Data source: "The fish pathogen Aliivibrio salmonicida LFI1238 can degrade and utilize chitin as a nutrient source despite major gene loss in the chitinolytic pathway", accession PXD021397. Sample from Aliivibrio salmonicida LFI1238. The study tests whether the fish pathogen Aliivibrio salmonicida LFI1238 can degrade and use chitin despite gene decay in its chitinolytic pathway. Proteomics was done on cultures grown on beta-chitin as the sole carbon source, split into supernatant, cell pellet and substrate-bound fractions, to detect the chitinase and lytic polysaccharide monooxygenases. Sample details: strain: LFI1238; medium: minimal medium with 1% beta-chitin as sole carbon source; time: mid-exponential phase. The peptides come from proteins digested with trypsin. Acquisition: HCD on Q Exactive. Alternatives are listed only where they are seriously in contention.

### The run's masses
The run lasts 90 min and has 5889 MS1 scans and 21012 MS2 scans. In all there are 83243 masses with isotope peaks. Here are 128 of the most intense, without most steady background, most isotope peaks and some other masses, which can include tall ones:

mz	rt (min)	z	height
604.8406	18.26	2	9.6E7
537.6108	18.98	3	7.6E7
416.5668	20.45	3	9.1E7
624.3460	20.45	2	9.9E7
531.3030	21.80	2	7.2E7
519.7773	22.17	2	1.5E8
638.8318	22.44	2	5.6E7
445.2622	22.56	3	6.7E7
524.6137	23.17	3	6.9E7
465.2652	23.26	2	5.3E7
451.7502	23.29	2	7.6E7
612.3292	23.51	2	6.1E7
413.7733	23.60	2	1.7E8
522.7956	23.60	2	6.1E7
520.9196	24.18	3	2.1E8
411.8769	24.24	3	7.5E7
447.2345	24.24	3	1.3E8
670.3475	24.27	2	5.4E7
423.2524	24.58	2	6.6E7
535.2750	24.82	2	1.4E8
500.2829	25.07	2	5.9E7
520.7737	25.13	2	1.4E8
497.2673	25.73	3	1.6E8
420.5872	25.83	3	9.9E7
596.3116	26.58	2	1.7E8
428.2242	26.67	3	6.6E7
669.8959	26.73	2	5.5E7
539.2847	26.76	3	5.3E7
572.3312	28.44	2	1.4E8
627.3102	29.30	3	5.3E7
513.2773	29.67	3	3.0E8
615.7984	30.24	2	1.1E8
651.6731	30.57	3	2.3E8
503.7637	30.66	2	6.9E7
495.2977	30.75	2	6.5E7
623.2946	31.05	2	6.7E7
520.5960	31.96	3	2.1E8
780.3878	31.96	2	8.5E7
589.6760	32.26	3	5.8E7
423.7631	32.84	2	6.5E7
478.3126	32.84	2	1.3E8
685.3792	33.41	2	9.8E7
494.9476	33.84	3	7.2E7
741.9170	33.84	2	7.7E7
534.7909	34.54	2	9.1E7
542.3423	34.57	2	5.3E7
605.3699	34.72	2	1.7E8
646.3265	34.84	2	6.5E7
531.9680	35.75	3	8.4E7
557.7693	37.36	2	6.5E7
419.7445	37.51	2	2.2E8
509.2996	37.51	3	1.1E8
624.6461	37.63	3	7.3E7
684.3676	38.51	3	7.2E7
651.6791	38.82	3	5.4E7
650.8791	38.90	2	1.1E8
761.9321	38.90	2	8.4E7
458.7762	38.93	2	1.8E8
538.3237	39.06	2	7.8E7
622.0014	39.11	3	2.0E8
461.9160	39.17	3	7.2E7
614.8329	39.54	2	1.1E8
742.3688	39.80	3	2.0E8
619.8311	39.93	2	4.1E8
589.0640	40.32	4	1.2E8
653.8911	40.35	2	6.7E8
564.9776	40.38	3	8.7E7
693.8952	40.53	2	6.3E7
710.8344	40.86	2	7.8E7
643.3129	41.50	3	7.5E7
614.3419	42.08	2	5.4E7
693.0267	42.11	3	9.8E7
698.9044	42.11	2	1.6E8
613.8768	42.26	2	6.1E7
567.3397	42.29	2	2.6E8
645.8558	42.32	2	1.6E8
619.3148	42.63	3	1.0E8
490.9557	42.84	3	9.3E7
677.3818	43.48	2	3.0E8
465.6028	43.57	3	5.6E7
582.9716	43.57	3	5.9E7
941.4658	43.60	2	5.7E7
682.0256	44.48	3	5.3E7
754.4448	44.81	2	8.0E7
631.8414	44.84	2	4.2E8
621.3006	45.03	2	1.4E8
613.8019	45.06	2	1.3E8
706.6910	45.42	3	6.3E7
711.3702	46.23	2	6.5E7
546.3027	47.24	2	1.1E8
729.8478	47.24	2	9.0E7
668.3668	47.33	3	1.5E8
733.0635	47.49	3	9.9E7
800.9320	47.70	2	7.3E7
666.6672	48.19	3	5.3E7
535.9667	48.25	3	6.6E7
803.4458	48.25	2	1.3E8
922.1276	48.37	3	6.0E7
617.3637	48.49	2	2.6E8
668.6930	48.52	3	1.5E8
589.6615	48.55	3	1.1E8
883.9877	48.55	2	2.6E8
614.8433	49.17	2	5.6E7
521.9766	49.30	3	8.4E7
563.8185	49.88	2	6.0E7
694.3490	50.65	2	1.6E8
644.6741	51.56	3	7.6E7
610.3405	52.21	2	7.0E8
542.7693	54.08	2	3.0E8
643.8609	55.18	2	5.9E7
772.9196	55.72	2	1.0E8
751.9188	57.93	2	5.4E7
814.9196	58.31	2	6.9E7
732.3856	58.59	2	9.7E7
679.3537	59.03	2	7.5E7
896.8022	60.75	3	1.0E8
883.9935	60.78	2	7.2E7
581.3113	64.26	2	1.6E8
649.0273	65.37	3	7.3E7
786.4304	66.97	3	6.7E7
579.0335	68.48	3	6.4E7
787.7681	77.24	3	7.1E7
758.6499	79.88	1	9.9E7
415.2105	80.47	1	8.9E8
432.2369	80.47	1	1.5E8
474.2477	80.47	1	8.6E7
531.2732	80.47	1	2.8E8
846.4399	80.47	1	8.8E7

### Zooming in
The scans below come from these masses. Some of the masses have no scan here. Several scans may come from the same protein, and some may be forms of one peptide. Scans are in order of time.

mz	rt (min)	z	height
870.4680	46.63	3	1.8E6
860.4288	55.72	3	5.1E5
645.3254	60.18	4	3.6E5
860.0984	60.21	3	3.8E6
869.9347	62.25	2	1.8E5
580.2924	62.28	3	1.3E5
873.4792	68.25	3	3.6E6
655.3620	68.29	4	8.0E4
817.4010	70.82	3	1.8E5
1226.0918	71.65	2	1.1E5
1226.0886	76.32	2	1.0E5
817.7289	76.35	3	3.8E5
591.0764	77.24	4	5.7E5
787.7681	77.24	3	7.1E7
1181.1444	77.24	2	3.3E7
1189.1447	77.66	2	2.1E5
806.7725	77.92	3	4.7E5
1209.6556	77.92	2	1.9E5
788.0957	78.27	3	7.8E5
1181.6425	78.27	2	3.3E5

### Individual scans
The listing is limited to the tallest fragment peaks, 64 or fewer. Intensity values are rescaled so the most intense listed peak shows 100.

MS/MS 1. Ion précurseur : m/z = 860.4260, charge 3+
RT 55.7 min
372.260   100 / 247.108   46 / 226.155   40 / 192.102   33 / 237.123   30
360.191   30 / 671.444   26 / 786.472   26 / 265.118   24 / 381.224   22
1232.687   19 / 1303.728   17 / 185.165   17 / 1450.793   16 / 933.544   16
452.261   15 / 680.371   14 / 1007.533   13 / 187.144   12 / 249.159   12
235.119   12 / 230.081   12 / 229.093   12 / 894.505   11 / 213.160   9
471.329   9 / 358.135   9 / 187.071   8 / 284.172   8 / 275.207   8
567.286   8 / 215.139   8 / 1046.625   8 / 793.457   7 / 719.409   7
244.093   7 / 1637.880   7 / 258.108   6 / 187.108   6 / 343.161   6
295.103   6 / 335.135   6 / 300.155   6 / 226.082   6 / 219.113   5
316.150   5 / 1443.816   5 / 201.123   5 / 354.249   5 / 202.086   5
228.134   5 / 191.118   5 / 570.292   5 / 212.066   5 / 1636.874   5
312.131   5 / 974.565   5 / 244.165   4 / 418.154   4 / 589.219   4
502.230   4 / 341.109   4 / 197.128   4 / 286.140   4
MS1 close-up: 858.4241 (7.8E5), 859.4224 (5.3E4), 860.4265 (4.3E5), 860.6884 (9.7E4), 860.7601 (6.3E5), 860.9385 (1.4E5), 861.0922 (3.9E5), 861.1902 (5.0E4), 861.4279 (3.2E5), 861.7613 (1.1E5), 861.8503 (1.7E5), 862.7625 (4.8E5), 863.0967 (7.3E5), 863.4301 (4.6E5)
Fragment matches: y3 = 372.260, b2-H2O = 247.108, int. PK = 226.155, a2 = 237.123, b3-H2O = 360.191, y6 = 671.444, y7 = 786.472, b2 = 265.118, y11 = 1232.687, y12 = 1303.728, int. LV-CO = 185.165, y13 = 1450.793, y8 = 933.544, int. TL-CO = 187.144, int. LV = 213.160, y4 = 471.329, int. GE = 187.071, y2 = 275.207, int. TL = 215.139, y9 = 1046.625, y14 isotope = 1637.880, int. AGE = 258.108, int. YGN = 335.135, int. GEL = 300.155, int. FA = 219.113, int. N(deam)SL = 316.150, int. SL = 201.123, y3-H2O = 354.249, int. FA-CO = 191.118, y14 = 1636.874, int. C(cam)AW = 418.154, int. VP = 197.128
Potential peptides:
#1 YTLYGNC(cam)AWFAGELFN(deam)SLVPKK - 99%
Protein: Extracellular protein (VSAL_II0252, B6EQM9)

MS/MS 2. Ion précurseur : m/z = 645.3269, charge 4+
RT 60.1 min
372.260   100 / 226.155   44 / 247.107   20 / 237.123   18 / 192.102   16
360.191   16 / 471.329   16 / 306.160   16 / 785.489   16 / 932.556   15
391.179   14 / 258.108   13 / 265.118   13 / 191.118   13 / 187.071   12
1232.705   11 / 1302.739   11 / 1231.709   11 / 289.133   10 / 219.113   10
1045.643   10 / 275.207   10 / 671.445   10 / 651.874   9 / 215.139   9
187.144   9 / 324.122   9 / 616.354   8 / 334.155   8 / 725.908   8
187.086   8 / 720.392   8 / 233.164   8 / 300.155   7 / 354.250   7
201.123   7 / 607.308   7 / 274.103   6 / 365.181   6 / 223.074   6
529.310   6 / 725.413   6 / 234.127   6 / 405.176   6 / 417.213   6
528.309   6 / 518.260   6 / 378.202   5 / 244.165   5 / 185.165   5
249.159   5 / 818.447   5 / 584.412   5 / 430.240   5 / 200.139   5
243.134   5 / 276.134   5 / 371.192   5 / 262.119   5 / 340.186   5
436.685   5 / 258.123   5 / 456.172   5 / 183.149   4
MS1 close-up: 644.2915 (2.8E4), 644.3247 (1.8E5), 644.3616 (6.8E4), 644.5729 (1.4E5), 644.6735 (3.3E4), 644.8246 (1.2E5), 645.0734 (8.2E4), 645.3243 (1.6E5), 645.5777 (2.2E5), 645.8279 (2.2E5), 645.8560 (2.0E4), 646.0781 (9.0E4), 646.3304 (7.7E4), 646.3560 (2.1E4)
Relative to scan 1, this peptide measures about 0.98 Da lighter. Shared peaks include that scan's b2, y2, y3, y4 and y6. Shifted by that mass: that scan's y7 to 785.489, y8 to 932.556, y9 to 1045.643, y11 to 1231.709, y12 to 1302.739.
Fragment matches: y3 = 372.260, int. PK = 226.155, b2-H2O = 247.107, a2 = 237.123, b3-H2O = 360.191, y4 = 471.329, int. WF-CO = 306.160, y7 = 785.489, y8 = 932.556, int. AGE = 258.108, b2 = 265.118, int. FA-CO = 191.118, int. GE = 187.071, y11 isotope = 1232.705, y12 = 1302.739, y11 = 1231.709, int. FA = 219.113, y9 = 1045.643, y2 = 275.207, y6 = 671.445, y12++ = 651.874, int. TL = 215.139, int. TL-CO = 187.144, y11++ = 616.354, int. WF = 334.155, int. GEL = 300.155, y3-H2O = 354.250, int. SL = 201.123, y13++ = 725.413, int. FAGE = 405.176, b3 = 378.202, y14++ = 818.447, y5 = 584.412, int. EL = 243.134, int. FAG = 276.134, int. AGEL = 371.192, int. FN = 262.119, int. AW = 258.123
Potential peptides:
#1 YTLYGNC(cam)AWFAGELFNSLVPKK - 99%
Protein: Extracellular protein (VSAL_II0252, B6EQM9)

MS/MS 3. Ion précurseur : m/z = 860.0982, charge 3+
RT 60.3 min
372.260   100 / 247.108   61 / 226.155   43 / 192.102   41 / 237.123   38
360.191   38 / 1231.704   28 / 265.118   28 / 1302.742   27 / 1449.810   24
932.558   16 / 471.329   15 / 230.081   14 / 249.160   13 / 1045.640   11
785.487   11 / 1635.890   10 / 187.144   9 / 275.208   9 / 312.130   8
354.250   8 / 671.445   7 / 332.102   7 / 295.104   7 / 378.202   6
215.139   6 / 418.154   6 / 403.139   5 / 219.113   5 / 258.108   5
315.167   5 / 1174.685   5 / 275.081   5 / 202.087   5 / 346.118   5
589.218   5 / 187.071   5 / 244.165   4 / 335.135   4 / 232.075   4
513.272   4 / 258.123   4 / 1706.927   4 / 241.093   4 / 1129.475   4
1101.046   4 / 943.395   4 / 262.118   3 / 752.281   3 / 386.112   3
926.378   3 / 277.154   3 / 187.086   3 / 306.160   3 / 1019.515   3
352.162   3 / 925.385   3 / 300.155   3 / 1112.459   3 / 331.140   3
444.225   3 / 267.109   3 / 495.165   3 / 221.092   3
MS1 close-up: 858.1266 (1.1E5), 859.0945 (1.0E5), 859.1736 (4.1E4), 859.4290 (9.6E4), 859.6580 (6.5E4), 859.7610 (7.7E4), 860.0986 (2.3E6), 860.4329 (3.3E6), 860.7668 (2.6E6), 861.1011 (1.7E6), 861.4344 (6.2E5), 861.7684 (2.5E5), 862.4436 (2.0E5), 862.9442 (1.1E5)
Same neutral mass as scan 2, at another charge and at about the same time. The peaks in common include scan 2's y3, y4, y6, y7, y8, y9, y11 and y12.
Fragment matches: y3 = 372.260, b2-H2O = 247.108, int. PK = 226.155, a2 = 237.123, b3-H2O = 360.191, y11 = 1231.704, b2 = 265.118, y12 = 1302.742, y13 = 1449.810, y8 = 932.558, y4 = 471.329, int. LY-CO = 249.160, y9 = 1045.640, y7 = 785.487, y14 = 1635.890, int. TL-CO = 187.144, y2 = 275.208, y3-H2O = 354.250, y6 = 671.445, int. GNC(cam) = 332.102, b3 = 378.202, int. TL = 215.139, int. C(cam)AW = 418.154, int. GNC(cam)A = 403.139, int. FA = 219.113, int. AGE = 258.108, int. NSL = 315.167, y10 = 1174.685, int. NC(cam) = 275.081, int. NC(cam)A = 346.118, int. GE = 187.071, int. YGN = 335.135, int. C(cam)A = 232.075, int. AW = 258.123, y15 = 1706.927, b9 = 1129.475, y19++ = 1101.046, b8 = 943.395, int. FN = 262.118, b8-NH3 = 926.378, int. LY = 277.154, y18++ = 1019.515, b8-H2O = 925.385, int. GEL = 300.155, b9-NH3 = 1112.459, int. YGNC(cam) = 495.165, int. YG = 221.092
Potential peptides:
#1 YTLYGNC(cam)AWFAGELFNSLVPKK - 99%
Protein: Extracellular protein (VSAL_II0252, B6EQM9)

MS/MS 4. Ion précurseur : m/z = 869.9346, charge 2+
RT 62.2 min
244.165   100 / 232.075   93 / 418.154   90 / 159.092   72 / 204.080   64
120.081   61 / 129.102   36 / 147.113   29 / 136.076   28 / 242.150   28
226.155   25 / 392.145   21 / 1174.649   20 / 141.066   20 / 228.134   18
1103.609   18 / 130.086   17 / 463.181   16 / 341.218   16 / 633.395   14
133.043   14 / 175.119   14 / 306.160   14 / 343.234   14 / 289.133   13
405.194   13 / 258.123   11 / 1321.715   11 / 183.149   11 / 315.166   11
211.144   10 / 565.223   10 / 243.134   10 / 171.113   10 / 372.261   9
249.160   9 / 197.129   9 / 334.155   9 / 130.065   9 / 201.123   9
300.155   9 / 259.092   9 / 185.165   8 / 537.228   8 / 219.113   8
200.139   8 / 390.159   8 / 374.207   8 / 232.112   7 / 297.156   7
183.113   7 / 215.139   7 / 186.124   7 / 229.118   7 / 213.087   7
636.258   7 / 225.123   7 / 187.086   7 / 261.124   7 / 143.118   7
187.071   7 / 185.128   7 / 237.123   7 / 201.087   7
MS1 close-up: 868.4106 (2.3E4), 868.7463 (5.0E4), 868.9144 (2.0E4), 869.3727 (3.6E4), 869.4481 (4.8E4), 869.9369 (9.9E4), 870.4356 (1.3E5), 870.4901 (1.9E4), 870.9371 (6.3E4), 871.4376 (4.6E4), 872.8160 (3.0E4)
Fragment matches: y2 = 244.165, b2 = 232.075, b3 = 418.154, W immonium = 159.092, a2 = 204.080, F immonium = 120.081, y1-H2O = 129.102, y1 = 147.113, y2-H2O = 226.155, y11 = 1174.649, y10 = 1103.609, y1-NH3 = 130.086, a1 = 133.043, int. WF-CO = 306.160, y3 = 343.234, int. AWF = 405.194, int. AW = 258.123, y12 = 1321.715, int. NSL = 315.166, b4 = 565.223, int. EL = 243.134, int. VP = 197.129, int. WF = 334.155, int. SL = 201.123, int. GEL = 300.155, a4 = 537.228, int. FA = 219.113, a3 = 390.159, int. NSL-H2O = 297.156, int. SL-H2O = 183.113, int. EL-CO = 215.139, b5 = 636.258, int. EL-H2O = 225.123, int. GE = 187.071
Potential peptides:
#1 C(cam)AWFAGELFNSLVPK - 99%
Protein: Extracellular protein (VSAL_II0252, B6EQM9)

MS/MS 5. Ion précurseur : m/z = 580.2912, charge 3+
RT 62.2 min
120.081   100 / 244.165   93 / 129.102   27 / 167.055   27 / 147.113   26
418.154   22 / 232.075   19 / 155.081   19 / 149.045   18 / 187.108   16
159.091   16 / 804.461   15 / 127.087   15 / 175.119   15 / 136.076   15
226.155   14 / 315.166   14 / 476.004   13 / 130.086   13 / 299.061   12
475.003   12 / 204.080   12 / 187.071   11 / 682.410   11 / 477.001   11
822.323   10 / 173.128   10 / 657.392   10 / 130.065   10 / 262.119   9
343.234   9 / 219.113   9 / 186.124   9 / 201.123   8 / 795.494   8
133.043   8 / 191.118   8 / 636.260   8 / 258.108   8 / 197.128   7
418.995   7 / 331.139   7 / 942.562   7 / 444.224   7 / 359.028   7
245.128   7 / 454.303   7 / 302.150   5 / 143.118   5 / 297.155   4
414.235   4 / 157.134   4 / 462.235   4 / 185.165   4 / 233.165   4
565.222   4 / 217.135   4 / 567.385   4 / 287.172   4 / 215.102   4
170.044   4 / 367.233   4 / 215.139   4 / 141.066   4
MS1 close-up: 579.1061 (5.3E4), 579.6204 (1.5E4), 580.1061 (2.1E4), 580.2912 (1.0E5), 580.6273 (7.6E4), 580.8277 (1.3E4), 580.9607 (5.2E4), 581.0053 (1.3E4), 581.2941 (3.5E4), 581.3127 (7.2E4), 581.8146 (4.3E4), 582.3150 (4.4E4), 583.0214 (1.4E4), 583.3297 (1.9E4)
Same neutral mass as scan 4, at another charge and at about the same time. Recurring here: scan 4's b2, b3, b4, b5, y1, y2 and y3.
Fragment matches: F immonium = 120.081, y2 = 244.165, y1-H2O = 129.102, y1 = 147.113, b3 = 418.154, b2 = 232.075, W immonium = 159.091, y7 = 804.461, y2-H2O = 226.155, int. NSL = 315.166, y1-NH3 = 130.086, a2 = 204.080, int. GE = 187.071, b7 = 822.323, int. SL-CO = 173.128, y6 = 657.392, int. FN = 262.119, y3 = 343.234, int. FA = 219.113, int. SL = 201.123, a1 = 133.043, int. FA-CO = 191.118, b5 = 636.260, int. AGE = 258.108, int. VP = 197.128, int. NSL-H2O = 297.155, int. NSLV = 414.235, int. LFNS = 462.235, b4 = 565.222
Potential peptides:
#1 C(cam)AWFAGELFNSLVPK - 99%
Protein: Extracellular protein (VSAL_II0252, B6EQM9)

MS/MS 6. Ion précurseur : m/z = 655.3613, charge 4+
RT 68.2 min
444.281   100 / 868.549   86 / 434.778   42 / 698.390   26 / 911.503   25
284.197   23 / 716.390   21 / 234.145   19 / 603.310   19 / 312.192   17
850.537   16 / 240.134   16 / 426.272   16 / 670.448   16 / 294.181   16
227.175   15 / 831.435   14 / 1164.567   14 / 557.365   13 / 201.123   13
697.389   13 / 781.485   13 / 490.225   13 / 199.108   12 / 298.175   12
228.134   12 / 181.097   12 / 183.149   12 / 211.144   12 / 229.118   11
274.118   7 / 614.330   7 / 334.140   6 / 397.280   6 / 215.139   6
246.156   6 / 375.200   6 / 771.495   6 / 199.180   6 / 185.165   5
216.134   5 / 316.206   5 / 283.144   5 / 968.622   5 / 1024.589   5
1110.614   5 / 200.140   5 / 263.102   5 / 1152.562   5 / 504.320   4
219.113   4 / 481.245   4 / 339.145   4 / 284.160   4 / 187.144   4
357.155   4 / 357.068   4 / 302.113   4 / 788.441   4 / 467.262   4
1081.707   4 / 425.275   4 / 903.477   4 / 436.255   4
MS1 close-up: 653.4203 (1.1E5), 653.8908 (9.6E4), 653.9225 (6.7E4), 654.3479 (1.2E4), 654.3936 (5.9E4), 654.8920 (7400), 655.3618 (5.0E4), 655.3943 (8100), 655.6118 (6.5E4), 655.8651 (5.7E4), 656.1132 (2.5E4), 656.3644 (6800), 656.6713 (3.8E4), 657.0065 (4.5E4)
Fragment matches: y4 = 444.281, y8 = 868.549, y8++ = 434.778, y2 = 234.145, int. PTL = 312.192, y8-H2O = 850.537, b2-H2O = 240.134, y4-H2O = 426.272, y6 = 670.448, int. PTL-H2O = 294.181, int. LL = 227.175, b7 = 831.435, b10 = 1164.567, y5 = 557.365, int. LS = 201.123, int. PT = 199.108, int. VPT = 298.175, int. IN = 228.134, int. PT-H2O = 181.097, int. LP-CO = 183.149, int. LP = 211.144, int. WS = 274.118, b5-H2O = 614.330, int. AFD = 334.140, int. TI = 215.139, int. INF = 375.200, y7 = 771.495, int. LL-CO = 199.180, y2-H2O = 216.134, int. IN-CO = 200.140, int. FD = 263.102, int. FA = 219.113, int. TI-CO = 187.144, int. DW = 302.113, b4-H2O = 467.262, int. PTLL = 425.275
Potential peptides:
#1 EKINFAQAFDWSTIVPTLLPLSK - 90%
Protein: Extracellular protein (VSAL_II0252, B6EQM9)

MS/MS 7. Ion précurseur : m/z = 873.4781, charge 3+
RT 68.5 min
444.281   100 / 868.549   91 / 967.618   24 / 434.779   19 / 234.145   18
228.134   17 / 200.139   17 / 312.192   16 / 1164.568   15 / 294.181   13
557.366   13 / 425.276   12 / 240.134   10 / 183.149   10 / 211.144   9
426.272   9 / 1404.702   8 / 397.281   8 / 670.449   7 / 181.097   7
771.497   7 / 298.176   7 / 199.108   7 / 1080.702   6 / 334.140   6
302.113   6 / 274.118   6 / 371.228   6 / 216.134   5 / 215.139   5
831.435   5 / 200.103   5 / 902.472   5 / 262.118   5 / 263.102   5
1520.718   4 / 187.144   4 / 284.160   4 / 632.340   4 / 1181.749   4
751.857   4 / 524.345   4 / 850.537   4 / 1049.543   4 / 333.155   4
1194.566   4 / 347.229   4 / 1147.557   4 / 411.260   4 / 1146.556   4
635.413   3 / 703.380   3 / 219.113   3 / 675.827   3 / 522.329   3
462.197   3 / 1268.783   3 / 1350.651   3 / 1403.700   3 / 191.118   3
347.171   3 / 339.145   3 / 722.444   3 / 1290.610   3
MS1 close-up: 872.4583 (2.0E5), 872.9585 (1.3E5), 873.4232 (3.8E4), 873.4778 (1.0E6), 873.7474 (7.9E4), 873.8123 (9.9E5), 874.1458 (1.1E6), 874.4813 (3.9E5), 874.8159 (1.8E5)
The same neutral mass as scan 6, at another charge and at about the same time. Recurring here: scan 6's b10, y2, y4, y5, y6, y7, y8 and y8++.
Fragment matches: y4 = 444.281, y8 = 868.549, y9 = 967.618, y8++ = 434.779, y2 = 234.145, int. IN = 228.134, int. IN-CO = 200.139, int. PTL = 312.192, b10 = 1164.568, int. PTL-H2O = 294.181, y5 = 557.366, int. PTLL = 425.276, b2-H2O = 240.134, int. LP-CO = 183.149, int. LP = 211.144, y4-H2O = 426.272, y6 = 670.449, int. PT-H2O = 181.097, y7 = 771.497, int. VPT = 298.176, int. PT = 199.108, y10 = 1080.702, int. AFD = 334.140, int. DW = 302.113, int. WS = 274.118, b3 = 371.228, y2-H2O = 216.134, int. TI = 215.139, b7 = 831.435, int. AQ = 200.103, b8 = 902.472, int. NF = 262.118, int. FD = 263.102, b13-H2O = 1520.718, int. TI-CO = 187.144, b5 = 632.340, y11 = 1181.749, y8-H2O = 850.537, b9 = 1049.543, int. NFA = 333.155, y3 = 347.229, b10-H2O isotope = 1147.557, int. TIVP = 411.260, b10-H2O = 1146.556, int. PTLLPL = 635.413, b6 = 703.380, int. FA = 219.113, b11++ = 675.827, int. PTLLP = 522.329, int. QAFD = 462.197, y12 = 1268.783, b11 = 1350.651, int. FA-CO = 191.118, int. FAQ = 347.171
Potential peptides:
#1 EKINFAQAFDWSTIVPTLLPLSK - 99%
Protein: Extracellular protein (VSAL_II0252, B6EQM9)

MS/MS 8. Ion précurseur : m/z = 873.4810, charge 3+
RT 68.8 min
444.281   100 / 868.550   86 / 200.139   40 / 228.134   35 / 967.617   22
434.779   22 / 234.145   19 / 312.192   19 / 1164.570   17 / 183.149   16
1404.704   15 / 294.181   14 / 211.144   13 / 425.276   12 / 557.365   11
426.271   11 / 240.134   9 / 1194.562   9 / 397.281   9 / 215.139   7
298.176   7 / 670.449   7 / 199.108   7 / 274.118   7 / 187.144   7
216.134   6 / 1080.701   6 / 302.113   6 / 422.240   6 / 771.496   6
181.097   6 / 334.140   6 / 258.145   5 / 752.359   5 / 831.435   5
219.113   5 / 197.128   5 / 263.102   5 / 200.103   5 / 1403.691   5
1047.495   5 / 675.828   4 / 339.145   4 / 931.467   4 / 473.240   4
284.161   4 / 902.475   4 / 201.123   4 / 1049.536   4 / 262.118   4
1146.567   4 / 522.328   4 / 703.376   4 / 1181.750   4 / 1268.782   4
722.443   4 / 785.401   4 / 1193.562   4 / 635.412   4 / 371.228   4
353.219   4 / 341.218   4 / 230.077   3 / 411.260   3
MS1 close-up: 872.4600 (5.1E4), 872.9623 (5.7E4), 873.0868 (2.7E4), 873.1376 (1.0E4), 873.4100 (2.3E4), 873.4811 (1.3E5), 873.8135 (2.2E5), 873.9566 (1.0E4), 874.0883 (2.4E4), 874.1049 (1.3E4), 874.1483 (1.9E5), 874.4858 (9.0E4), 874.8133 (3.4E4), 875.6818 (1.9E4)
The same neutral mass as scan 6, in a different charge state. Recurring here: scan 6's b10, y2, y4, y5, y6, y7, y8 and y8++.
Fragment matches: y4 = 444.281, y8 = 868.550, int. IN-CO = 200.139, int. IN = 228.134, y9 = 967.617, y8++ = 434.779, y2 = 234.145, int. PTL = 312.192, b10 = 1164.570, int. LP-CO = 183.149, int. PTL-H2O = 294.181, int. LP = 211.144, int. PTLL = 425.276, y5 = 557.365, y4-H2O = 426.271, b2-H2O = 240.134, int. TI = 215.139, int. VPT = 298.176, y6 = 670.449, int. PT = 199.108, int. WS = 274.118, int. TI-CO = 187.144, y2-H2O = 216.134, y10 = 1080.701, int. DW = 302.113, y7 = 771.496, int. PT-H2O = 181.097, int. AFD = 334.140, b2 = 258.145, b7 = 831.435, int. FA = 219.113, int. VP = 197.128, int. FD = 263.102, int. AQ = 200.103, b11++ = 675.828, b8 = 902.475, int. LS = 201.123, b9 = 1049.536, int. NF = 262.118, b10-H2O = 1146.567, int. PTLLP = 522.328, b6 = 703.376, y11 = 1181.750, y12 = 1268.782, int. PTLLPL = 635.412, b3 = 371.228, b3-H2O = 353.219, int. TIVP = 411.260
Potential peptides:
#1 EKINFAQAFDWSTIVPTLLPLSK - 99%
Protein: Extracellular protein (VSAL_II0252, B6EQM9)

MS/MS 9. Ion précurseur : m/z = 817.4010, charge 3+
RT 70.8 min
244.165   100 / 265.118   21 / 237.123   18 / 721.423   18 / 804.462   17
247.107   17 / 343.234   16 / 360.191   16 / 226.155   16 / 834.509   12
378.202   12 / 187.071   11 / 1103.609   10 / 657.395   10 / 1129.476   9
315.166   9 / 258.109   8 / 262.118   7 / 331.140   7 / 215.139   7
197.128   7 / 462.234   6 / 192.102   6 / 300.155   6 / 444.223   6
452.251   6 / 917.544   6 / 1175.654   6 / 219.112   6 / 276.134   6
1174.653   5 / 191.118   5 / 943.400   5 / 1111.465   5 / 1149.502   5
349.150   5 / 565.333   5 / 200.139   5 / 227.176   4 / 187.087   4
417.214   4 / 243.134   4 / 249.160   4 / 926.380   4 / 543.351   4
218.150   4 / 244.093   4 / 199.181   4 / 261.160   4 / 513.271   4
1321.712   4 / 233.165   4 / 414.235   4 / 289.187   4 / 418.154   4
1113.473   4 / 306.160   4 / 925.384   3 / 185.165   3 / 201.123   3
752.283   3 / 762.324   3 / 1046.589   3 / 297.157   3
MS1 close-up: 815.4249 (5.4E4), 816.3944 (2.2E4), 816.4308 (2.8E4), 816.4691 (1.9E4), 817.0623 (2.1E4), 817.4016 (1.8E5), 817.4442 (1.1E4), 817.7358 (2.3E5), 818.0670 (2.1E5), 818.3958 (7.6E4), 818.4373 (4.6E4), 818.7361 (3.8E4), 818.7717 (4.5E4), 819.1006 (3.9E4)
Compared with scan 3, this peptide measures about 128.09 Da lighter. Recurring here: that scan's b2, b3, b8 and b9. Moved by the same mass: scan 3's y3 to 244.165 (y2 here), y4 to 343.234 (y3 here), y6 to 543.351 (y5 here), y7 to 657.395 (y6 here), y8 to 804.462 (y7 here).
Fragment matches: y2 = 244.165, b2 = 265.118, a2 = 237.123, y7 = 804.462, b2-H2O = 247.107, y3 = 343.234, b3-H2O = 360.191, y2-H2O = 226.155, b3 = 378.202, int. GE = 187.071, y10 = 1103.609, y6 = 657.395, b9 = 1129.476, int. NSL = 315.166, int. AGE = 258.109, int. FN = 262.118, int. FNS-H2O = 331.140, int. TL = 215.139, int. VP = 197.128, int. LFNS = 462.234, int. GEL = 300.155, y8 = 917.544, y11 isotope = 1175.654, int. FA = 219.112, int. FAG = 276.134, y11 = 1174.653, int. FA-CO = 191.118, b8 = 943.400, b9-H2O = 1111.465, int. FNS = 349.150, int. EL = 243.134, y5 = 543.351, int. LF = 261.160, y12 = 1321.712, int. LF-CO = 233.165, int. NSLV = 414.235, int. C(cam)AW = 418.154, b8-H2O = 925.384, int. SL = 201.123, y9 = 1046.589, int. NSL-H2O = 297.157
Potential peptides:
#1 YTLYGNC(cam)AWFAGELFNSLVPK - 99%
Protein: Extracellular protein (VSAL_II0252, B6EQM9)

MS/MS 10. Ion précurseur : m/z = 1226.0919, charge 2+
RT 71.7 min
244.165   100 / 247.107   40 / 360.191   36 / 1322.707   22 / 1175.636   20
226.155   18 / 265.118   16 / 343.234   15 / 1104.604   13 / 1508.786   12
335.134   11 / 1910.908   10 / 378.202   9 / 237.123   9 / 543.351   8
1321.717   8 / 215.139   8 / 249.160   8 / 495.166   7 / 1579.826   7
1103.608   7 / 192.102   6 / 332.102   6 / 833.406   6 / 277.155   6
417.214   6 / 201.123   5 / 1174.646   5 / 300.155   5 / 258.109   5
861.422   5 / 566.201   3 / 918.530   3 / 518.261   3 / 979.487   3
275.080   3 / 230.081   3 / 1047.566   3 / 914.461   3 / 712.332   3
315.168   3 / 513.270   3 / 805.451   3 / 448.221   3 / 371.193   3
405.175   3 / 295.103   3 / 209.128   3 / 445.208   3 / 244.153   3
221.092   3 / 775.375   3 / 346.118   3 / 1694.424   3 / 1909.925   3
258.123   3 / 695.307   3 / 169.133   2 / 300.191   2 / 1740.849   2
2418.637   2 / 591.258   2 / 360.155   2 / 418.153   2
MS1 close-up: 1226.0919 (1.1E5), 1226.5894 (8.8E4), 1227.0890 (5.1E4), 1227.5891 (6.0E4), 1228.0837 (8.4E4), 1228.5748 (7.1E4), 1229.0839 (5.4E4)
Compared with scan 9, the neutral mass is about 0.99 Da heavier. Recurring here: that scan's b2, b3, y2, y3 and y5. Shifted by that mass: that scan's y7 to 805.451, y8 to 918.530, y9 to 1047.566, y10 to 1104.604, y11 to 1175.636.
Fragment matches: y2 = 244.165, b2-H2O = 247.107, b3-H2O = 360.191, y12 = 1322.707, y11 = 1175.636, y2-H2O = 226.155, b2 = 265.118, y3 = 343.234, y10 = 1104.604, y13 = 1508.786, int. YGN = 335.134, y17 = 1910.908, b3 = 378.202, a2 = 237.123, y5 = 543.351, int. TL = 215.139, int. LY-CO = 249.160, int. YGNC(cam) = 495.166, y14 = 1579.826, int. GNC(cam) = 332.102, int. LY = 277.155, int. SL = 201.123, int. GEL = 300.155, int. AGE = 258.109, y15-H2O++ = 861.422, y8 = 918.530, int. NC(cam) = 275.080, y9 = 1047.566, b6 = 712.332, y7 = 805.451, int. LYGN = 448.221, int. AGEL = 371.193, int. FAGE = 405.175, int. YG = 221.092, int. NC(cam)A = 346.118, int. AW = 258.123, b6-NH3 = 695.307, int. SLV = 300.191, int. C(cam)AW = 418.153
Potential peptides:
#1 YTLYGNC(cam)AWFAGELFN(deam)SLVPK - 98%
Protein: Extracellular protein (VSAL_II0252, B6EQM9)

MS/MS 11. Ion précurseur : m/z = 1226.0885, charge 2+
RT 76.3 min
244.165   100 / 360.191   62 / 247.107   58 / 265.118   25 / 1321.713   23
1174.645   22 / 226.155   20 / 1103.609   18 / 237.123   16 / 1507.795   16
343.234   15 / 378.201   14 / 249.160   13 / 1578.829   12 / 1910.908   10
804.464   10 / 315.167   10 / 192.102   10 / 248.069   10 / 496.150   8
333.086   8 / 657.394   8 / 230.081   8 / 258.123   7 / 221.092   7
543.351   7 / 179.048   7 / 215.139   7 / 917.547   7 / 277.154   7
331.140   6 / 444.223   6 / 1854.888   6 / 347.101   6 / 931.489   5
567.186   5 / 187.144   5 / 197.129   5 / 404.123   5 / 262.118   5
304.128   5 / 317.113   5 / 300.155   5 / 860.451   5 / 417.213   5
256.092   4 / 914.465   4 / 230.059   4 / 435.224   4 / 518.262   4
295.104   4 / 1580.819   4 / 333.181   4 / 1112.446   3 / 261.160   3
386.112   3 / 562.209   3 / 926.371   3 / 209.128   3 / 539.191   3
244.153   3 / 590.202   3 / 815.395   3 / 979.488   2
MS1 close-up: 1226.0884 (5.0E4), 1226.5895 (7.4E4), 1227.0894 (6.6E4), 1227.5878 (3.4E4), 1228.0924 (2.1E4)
The same precursor as scan 10, but 5 min later. A modification may sit on another residue here, which would move the fragments between the two sites. The peaks in common include scan 10's b2, b3, y2, y3, y5 and y17.
Fragment matches: y2 = 244.165, b3-H2O = 360.191, b2-H2O = 247.107, b2 = 265.118, y12 = 1321.713, y11 = 1174.645, y2-H2O = 226.155, y10 = 1103.609, a2 = 237.123, y13 = 1507.795, y3 = 343.234, b3 = 378.201, int. LY-CO = 249.160, y14 = 1578.829, y17 = 1910.908, y7 = 804.464, int. NSL = 315.167, int. YGN(deam)C(cam) = 496.150, int. GN(deam)C(cam) = 333.086, y6 = 657.394, int. AW = 258.123, int. YG = 221.092, y5 = 543.351, int. TL = 215.139, y8 = 917.547, int. LY = 277.154, int. N(deam)C(cam)A = 347.101, int. TL-CO = 187.144, int. VP = 197.129, int. GN(deam)C(cam)A = 404.123, int. FN = 262.118, int. GEL = 300.155, int. TLYG = 435.224, b9-H2O = 1112.446, int. LF = 261.160, b8-H2O = 926.371
Potential peptides:
#1 YTLYGN(deam)C(cam)AWFAGELFNSLVPK - 95%
Protein: Extracellular protein (VSAL_II0252, B6EQM9)

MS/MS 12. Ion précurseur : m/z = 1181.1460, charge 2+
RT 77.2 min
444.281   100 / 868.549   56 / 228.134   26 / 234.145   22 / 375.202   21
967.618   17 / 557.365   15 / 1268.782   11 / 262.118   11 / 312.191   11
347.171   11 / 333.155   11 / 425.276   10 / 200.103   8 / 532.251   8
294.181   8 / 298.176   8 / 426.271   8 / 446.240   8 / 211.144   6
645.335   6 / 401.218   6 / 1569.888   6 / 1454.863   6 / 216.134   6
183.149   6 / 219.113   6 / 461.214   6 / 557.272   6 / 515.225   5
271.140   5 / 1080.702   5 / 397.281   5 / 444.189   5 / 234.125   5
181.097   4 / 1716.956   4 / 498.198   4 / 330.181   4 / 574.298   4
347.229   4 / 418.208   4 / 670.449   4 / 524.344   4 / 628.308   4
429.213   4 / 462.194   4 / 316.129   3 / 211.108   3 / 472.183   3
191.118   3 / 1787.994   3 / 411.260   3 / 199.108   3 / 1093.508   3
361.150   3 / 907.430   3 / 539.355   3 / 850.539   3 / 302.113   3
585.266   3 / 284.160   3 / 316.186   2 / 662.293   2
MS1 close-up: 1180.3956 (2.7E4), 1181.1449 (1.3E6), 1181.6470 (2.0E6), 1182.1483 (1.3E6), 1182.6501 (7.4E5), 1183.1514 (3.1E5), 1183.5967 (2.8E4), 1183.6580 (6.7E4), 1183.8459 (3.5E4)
Against scan 7, this peptide measures about 257.14 Da lighter. Shared peaks include that scan's y3, y4, y5, y6, y8, y9, y10 and y12. Moved by the same mass: that scan's b5 to 375.202 (b3 here), b6 to 446.240 (b4 here), b7 to 574.298 (b5 here), b8 to 645.335 (b6 here), b10 to 907.430 (b8 here).
Fragment matches: y4 = 444.281, y8 = 868.549, b2 = 228.134, y2 = 234.145, b3 = 375.202, y9 = 967.618, y5 = 557.365, y12 = 1268.782, int. NF = 262.118, int. PTL = 312.191, int. FAQ = 347.171, int. NFA = 333.155, int. PTLL = 425.276, int. AQ = 200.103, int. PTL-H2O = 294.181, int. VPT = 298.176, y4-H2O = 426.271, b4 = 446.240, int. LP = 211.144, b6 = 645.335, y14 = 1569.888, y13 = 1454.863, y2-H2O = 216.134, int. LP-CO = 183.149, int. FA = 219.113, int. NFAQ = 461.214, b5-NH3 = 557.272, int. AQA = 271.140, y10 = 1080.702, int. NF-CO = 234.125, int. PT-H2O = 181.097, y15 = 1716.956, b5 = 574.298, y3 = 347.229, int. FAQA = 418.208, y6 = 670.449, b6-NH3 = 628.308, b4-NH3 = 429.213, int. QAFD = 462.194, b2-NH3 = 211.108, int. FA-CO = 191.118, y16 = 1787.994, int. TIVP = 411.260, int. PT = 199.108, b9 = 1093.508, b8 = 907.430, y5-H2O = 539.355, y8-H2O = 850.539, int. DW = 302.113
Potential peptides:
#1 INFAQAFDWSTIVPTLLPLSK - 99%
Protein: Extracellular protein (VSAL_II0252, B6EQM9)

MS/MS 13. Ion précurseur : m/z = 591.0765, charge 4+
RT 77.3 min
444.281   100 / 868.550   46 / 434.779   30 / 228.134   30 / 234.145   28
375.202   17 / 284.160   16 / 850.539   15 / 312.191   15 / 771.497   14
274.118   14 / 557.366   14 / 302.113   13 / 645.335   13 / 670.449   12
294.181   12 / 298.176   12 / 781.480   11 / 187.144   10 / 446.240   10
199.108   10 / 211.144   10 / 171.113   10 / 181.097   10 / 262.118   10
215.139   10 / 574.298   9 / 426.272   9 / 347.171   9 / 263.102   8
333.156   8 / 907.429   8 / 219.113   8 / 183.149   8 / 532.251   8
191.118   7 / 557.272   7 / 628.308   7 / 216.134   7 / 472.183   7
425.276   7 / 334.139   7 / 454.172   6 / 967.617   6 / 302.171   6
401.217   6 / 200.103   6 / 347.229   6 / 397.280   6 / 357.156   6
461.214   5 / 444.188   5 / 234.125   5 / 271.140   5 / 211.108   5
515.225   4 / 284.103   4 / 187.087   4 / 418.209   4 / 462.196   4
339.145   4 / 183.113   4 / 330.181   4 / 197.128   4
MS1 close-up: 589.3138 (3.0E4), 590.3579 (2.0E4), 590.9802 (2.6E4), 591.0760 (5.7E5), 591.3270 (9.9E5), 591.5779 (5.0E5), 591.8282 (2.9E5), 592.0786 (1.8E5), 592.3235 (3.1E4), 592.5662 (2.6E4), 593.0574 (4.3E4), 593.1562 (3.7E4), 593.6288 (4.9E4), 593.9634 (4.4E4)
The same neutral mass as scan 12, at another charge and at about the same time. Shared peaks include that scan's b8, y2, y3, y4, y5, y6, y8 and y9.
Fragment matches: y4 = 444.281, y8 = 868.550, y8++ = 434.779, b2 = 228.134, y2 = 234.145, b3 = 375.202, int. STI-H2O = 284.160, y8-H2O = 850.539, int. PTL = 312.191, y7 = 771.497, int. WS = 274.118, y5 = 557.366, int. DW = 302.113, b6 = 645.335, y6 = 670.449, int. PTL-H2O = 294.181, int. VPT = 298.176, int. TI-CO = 187.144, b4 = 446.240, int. PT = 199.108, int. LP = 211.144, int. PT-CO = 171.113, int. PT-H2O = 181.097, int. NF = 262.118, int. TI = 215.139, b5 = 574.298, y4-H2O = 426.272, int. FAQ = 347.171, int. FD = 263.102, int. NFA = 333.156, b8 = 907.429, int. FA = 219.113, int. LP-CO = 183.149, int. FA-CO = 191.118, b5-NH3 = 557.272, b6-NH3 = 628.308, y2-H2O = 216.134, int. PTLL = 425.276, int. AFD = 334.139, y9 = 967.617, int. STI = 302.171, int. AQ = 200.103, y3 = 347.229, int. NFAQ = 461.214, int. NF-CO = 234.125, int. AQA = 271.140, b2-NH3 = 211.108, int. FAQA = 418.209, int. QAFD = 462.196, int. VP = 197.128
Potential peptides:
#1 INFAQAFDWSTIVPTLLPLSK - 99%
Protein: Extracellular protein (VSAL_II0252, B6EQM9)

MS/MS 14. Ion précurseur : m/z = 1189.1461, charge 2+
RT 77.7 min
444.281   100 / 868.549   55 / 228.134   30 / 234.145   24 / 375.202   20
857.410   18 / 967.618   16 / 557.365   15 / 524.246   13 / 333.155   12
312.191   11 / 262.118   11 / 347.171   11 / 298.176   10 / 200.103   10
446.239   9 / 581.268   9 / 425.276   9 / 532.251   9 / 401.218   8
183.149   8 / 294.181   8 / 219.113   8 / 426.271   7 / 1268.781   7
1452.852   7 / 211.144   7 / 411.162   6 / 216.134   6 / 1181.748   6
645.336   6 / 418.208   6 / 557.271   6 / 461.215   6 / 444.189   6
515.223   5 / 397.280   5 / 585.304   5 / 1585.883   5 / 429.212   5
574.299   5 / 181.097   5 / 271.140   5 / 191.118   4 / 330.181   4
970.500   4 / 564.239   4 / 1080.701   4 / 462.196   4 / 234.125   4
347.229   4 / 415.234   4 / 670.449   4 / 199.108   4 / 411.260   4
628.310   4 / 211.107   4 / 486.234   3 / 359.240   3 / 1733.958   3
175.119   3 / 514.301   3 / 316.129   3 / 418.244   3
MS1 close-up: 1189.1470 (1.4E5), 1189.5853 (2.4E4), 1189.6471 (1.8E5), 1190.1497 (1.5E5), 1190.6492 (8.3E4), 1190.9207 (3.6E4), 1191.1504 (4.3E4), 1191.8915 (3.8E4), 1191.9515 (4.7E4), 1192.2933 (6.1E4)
Compared with scan 12, the neutral mass is about 16.00 Da heavier. Recurring here: scan 12's y3, y4, y5, y6, y8, y9, y10 and y12. Moved by the same mass: scan 12's y14 to 1585.883.
Fragment matches: y4 = 444.281, y8 = 868.549, b2 = 228.134, y2 = 234.145, b3 = 375.202, y9 = 967.618, y5 = 557.365, int. NFA = 333.155, int. PTL = 312.191, int. NF = 262.118, int. FAQ = 347.171, int. VPT = 298.176, int. AQ = 200.103, b4 = 446.239, int. PTLL = 425.276, int. LP-CO = 183.149, int. PTL-H2O = 294.181, int. FA = 219.113, y4-H2O = 426.271, y12 = 1268.781, y13-H2O = 1452.852, int. LP = 211.144, y2-H2O = 216.134, y11 = 1181.748, b6 = 645.336, int. FAQA = 418.208, b5-NH3 = 557.271, int. NFAQ = 461.215, y14 = 1585.883, b4-NH3 = 429.212, b5 = 574.299, int. PT-H2O = 181.097, int. AQA = 271.140, int. FA-CO = 191.118, y10 = 1080.701, int. QAFD = 462.196, int. NF-CO = 234.125, y3 = 347.229, y6 = 670.449, int. PT = 199.108, int. TIVP = 411.260, b6-NH3 = 628.310, b2-NH3 = 211.107, a4 = 418.244
Potential peptides:
#1 INFAQAFDW(ox)STIVPTLLPLSK - 75%
#2 anything else - 25%
Protein: Extracellular protein (VSAL_II0252, B6EQM9), if the peptide is right

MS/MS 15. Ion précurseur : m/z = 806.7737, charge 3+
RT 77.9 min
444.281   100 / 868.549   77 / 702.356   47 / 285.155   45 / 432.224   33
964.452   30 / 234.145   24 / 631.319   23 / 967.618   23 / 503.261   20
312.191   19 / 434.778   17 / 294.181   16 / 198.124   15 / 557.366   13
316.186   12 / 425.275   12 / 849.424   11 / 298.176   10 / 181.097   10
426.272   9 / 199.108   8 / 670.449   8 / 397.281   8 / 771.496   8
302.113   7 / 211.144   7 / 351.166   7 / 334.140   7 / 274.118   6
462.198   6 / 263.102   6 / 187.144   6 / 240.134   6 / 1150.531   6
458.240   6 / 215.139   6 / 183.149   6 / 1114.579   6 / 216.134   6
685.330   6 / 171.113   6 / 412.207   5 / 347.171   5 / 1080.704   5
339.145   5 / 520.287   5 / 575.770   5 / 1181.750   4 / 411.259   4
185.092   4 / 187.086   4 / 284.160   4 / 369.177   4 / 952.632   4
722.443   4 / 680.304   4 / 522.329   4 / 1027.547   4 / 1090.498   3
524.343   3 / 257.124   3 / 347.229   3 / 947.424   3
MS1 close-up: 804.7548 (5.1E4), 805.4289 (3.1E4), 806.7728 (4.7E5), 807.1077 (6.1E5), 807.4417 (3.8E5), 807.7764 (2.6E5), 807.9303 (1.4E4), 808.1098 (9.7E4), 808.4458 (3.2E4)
Relative to scan 12, this peptide measures about 57.02 Da heavier. Recurring here: that scan's y2, y3, y4, y5, y6, y8, y9 and y10. Moved by the same mass: scan 12's b2 to 285.155, b3 to 432.224, b4 to 503.261, b5 to 631.319, b6 to 702.356.
Fragment matches: y4 = 444.281, y8 = 868.549, b6 = 702.356, b2 = 285.155, b3 = 432.224, b8 = 964.452, y2 = 234.145, b5 = 631.319, y9 = 967.618, b4 = 503.261, int. PTL = 312.191, y8++ = 434.778, int. PTL-H2O = 294.181, y5 = 557.366, int. PTLL = 425.275, b7 = 849.424, int. VPT = 298.176, int. PT-H2O = 181.097, y4-H2O = 426.272, int. PT = 199.108, y6 = 670.449, y7 = 771.496, int. DW = 302.113, int. LP = 211.144, int. AFD = 334.140, int. WS = 274.118, int. QAFD = 462.198, int. FD = 263.102, int. TI-CO = 187.144, b9 = 1150.531, int. TI = 215.139, int. LP-CO = 183.149, y2-H2O = 216.134, b6-NH3 = 685.330, b1 = 171.113, int. FAQ = 347.171, y10 = 1080.704, y11 = 1181.750, int. TIVP = 411.259, int. PTLLP = 522.329, y3 = 347.229, b8-NH3 = 947.424
Potential peptides:
#1 (cam)-INFAQAFDWSTIVPTLLPLSK - 90%
Protein: Extracellular protein (VSAL_II0252, B6EQM9)

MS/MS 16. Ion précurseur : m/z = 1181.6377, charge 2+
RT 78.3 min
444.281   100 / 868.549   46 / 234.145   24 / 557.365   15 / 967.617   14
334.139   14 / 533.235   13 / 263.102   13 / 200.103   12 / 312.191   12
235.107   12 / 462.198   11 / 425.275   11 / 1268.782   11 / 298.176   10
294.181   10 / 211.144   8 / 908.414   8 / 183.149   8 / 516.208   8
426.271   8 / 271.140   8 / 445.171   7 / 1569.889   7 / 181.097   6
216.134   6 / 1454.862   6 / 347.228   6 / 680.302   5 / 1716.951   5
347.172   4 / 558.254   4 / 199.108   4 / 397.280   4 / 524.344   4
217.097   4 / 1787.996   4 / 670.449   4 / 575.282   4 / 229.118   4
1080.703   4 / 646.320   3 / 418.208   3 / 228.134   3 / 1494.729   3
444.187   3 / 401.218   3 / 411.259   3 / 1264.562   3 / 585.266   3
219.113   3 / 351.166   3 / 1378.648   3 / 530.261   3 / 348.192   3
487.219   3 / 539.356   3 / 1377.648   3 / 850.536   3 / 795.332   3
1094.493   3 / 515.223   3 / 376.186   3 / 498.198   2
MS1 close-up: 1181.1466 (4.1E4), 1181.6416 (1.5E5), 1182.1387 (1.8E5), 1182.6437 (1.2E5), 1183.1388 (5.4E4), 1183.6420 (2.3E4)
Relative to scan 12, the neutral mass is about 0.98 Da heavier. Shared peaks include scan 12's y8, y9, y10, y12, y13, y14, y15 and y16. Shifted by that mass: scan 12's b2 to 229.118, b3 to 376.186, b5 to 575.282, b6 to 646.320, b8 to 908.414.
Fragment matches: y4 = 444.281, y8 = 868.549, y2 = 234.145, y5 = 557.365, y9 = 967.617, int. N(deam)FA = 334.139, int. N(deam)F = 263.102, int. AQ = 200.103, int. PTL = 312.191, int. N(deam)F-CO = 235.107, int. N(deam)FAQ = 462.198, int. PTLL = 425.275, y12 = 1268.782, int. VPT = 298.176, int. PTL-H2O = 294.181, int. LP = 211.144, b8 = 908.414, int. LP-CO = 183.149, y4-H2O = 426.271, int. AQA = 271.140, y14 = 1569.889, int. PT-H2O = 181.097, y2-H2O = 216.134, y13 = 1454.862, y3 = 347.228, y15 = 1716.951, int. FAQ = 347.172, b5-NH3 = 558.254, int. PT = 199.108, y16 = 1787.996, y6 = 670.449, b5 = 575.282, b2 = 229.118, y10 = 1080.703, b6 = 646.320, int. FAQA = 418.208, b13 = 1494.729, int. TIVP = 411.259, b11-H2O = 1264.562, int. FA = 219.113, b12-H2O isotope = 1378.648, a3 = 348.192, y5-H2O = 539.356, b12-H2O = 1377.648, y8-H2O = 850.536, b9 = 1094.493, b3 = 376.186
Potential peptides:
#1 IN(deam)FAQAFDWSTIVPTLLPLSK - 95%
Protein: Extracellular protein (VSAL_II0252, B6EQM9)

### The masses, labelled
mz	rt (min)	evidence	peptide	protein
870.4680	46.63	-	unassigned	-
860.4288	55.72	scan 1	YTLYGNC(cam)AWFAGELFN(deam)SLVPKK	Extracellular protein (B6EQM9)
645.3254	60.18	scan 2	YTLYGNC(cam)AWFAGELFNSLVPKK	Extracellular protein (B6EQM9)
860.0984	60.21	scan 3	YTLYGNC(cam)AWFAGELFNSLVPKK	Extracellular protein (B6EQM9)
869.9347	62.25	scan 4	C(cam)AWFAGELFNSLVPK	Extracellular protein (B6EQM9)
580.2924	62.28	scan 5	C(cam)AWFAGELFNSLVPK	Extracellular protein (B6EQM9)
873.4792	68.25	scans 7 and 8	EKINFAQAFDWSTIVPTLLPLSK	Extracellular protein (B6EQM9)
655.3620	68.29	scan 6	EKINFAQAFDWSTIVPTLLPLSK	Extracellular protein (B6EQM9)
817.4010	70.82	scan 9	YTLYGNC(cam)AWFAGELFNSLVPK	Extracellular protein (B6EQM9)
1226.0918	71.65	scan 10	YTLYGNC(cam)AWFAGELFN(deam)SLVPK	Extracellular protein (B6EQM9)
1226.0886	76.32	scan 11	YTLYGN(deam)C(cam)AWFAGELFNSLVPK	Extracellular protein (B6EQM9)
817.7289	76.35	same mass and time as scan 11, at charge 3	YTLYGN(deam)C(cam)AWFAGELFNSLVPK	Extracellular protein (B6EQM9)
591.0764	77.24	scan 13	INFAQAFDWSTIVPTLLPLSK	Extracellular protein (B6EQM9)
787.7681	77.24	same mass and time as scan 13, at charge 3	INFAQAFDWSTIVPTLLPLSK	Extracellular protein (B6EQM9)
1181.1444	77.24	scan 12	INFAQAFDWSTIVPTLLPLSK	Extracellular protein (B6EQM9)
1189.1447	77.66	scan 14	INFAQAFDW(ox)STIVPTLLPLSK (uncertain)	Extracellular protein (B6EQM9), if the peptide is right
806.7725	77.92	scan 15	(cam)-INFAQAFDWSTIVPTLLPLSK	Extracellular protein (B6EQM9)
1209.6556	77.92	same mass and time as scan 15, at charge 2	(cam)-INFAQAFDWSTIVPTLLPLSK	Extracellular protein (B6EQM9)
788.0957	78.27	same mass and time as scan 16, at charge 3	IN(deam)FAQAFDWSTIVPTLLPLSK	Extracellular protein (B6EQM9)
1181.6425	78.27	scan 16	IN(deam)FAQAFDWSTIVPTLLPLSK	Extracellular protein (B6EQM9)

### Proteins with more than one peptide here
- Scans 1, 2, 3, 4, 5, 6, 7, 8, 9, 10, 11, 12, 13, 15 and 16: 5 peptides of Extracellular protein (VSAL_II0252, B6EQM9). These scans cover residues 174-218 of its 434 residues. Scan 14 may belong here too.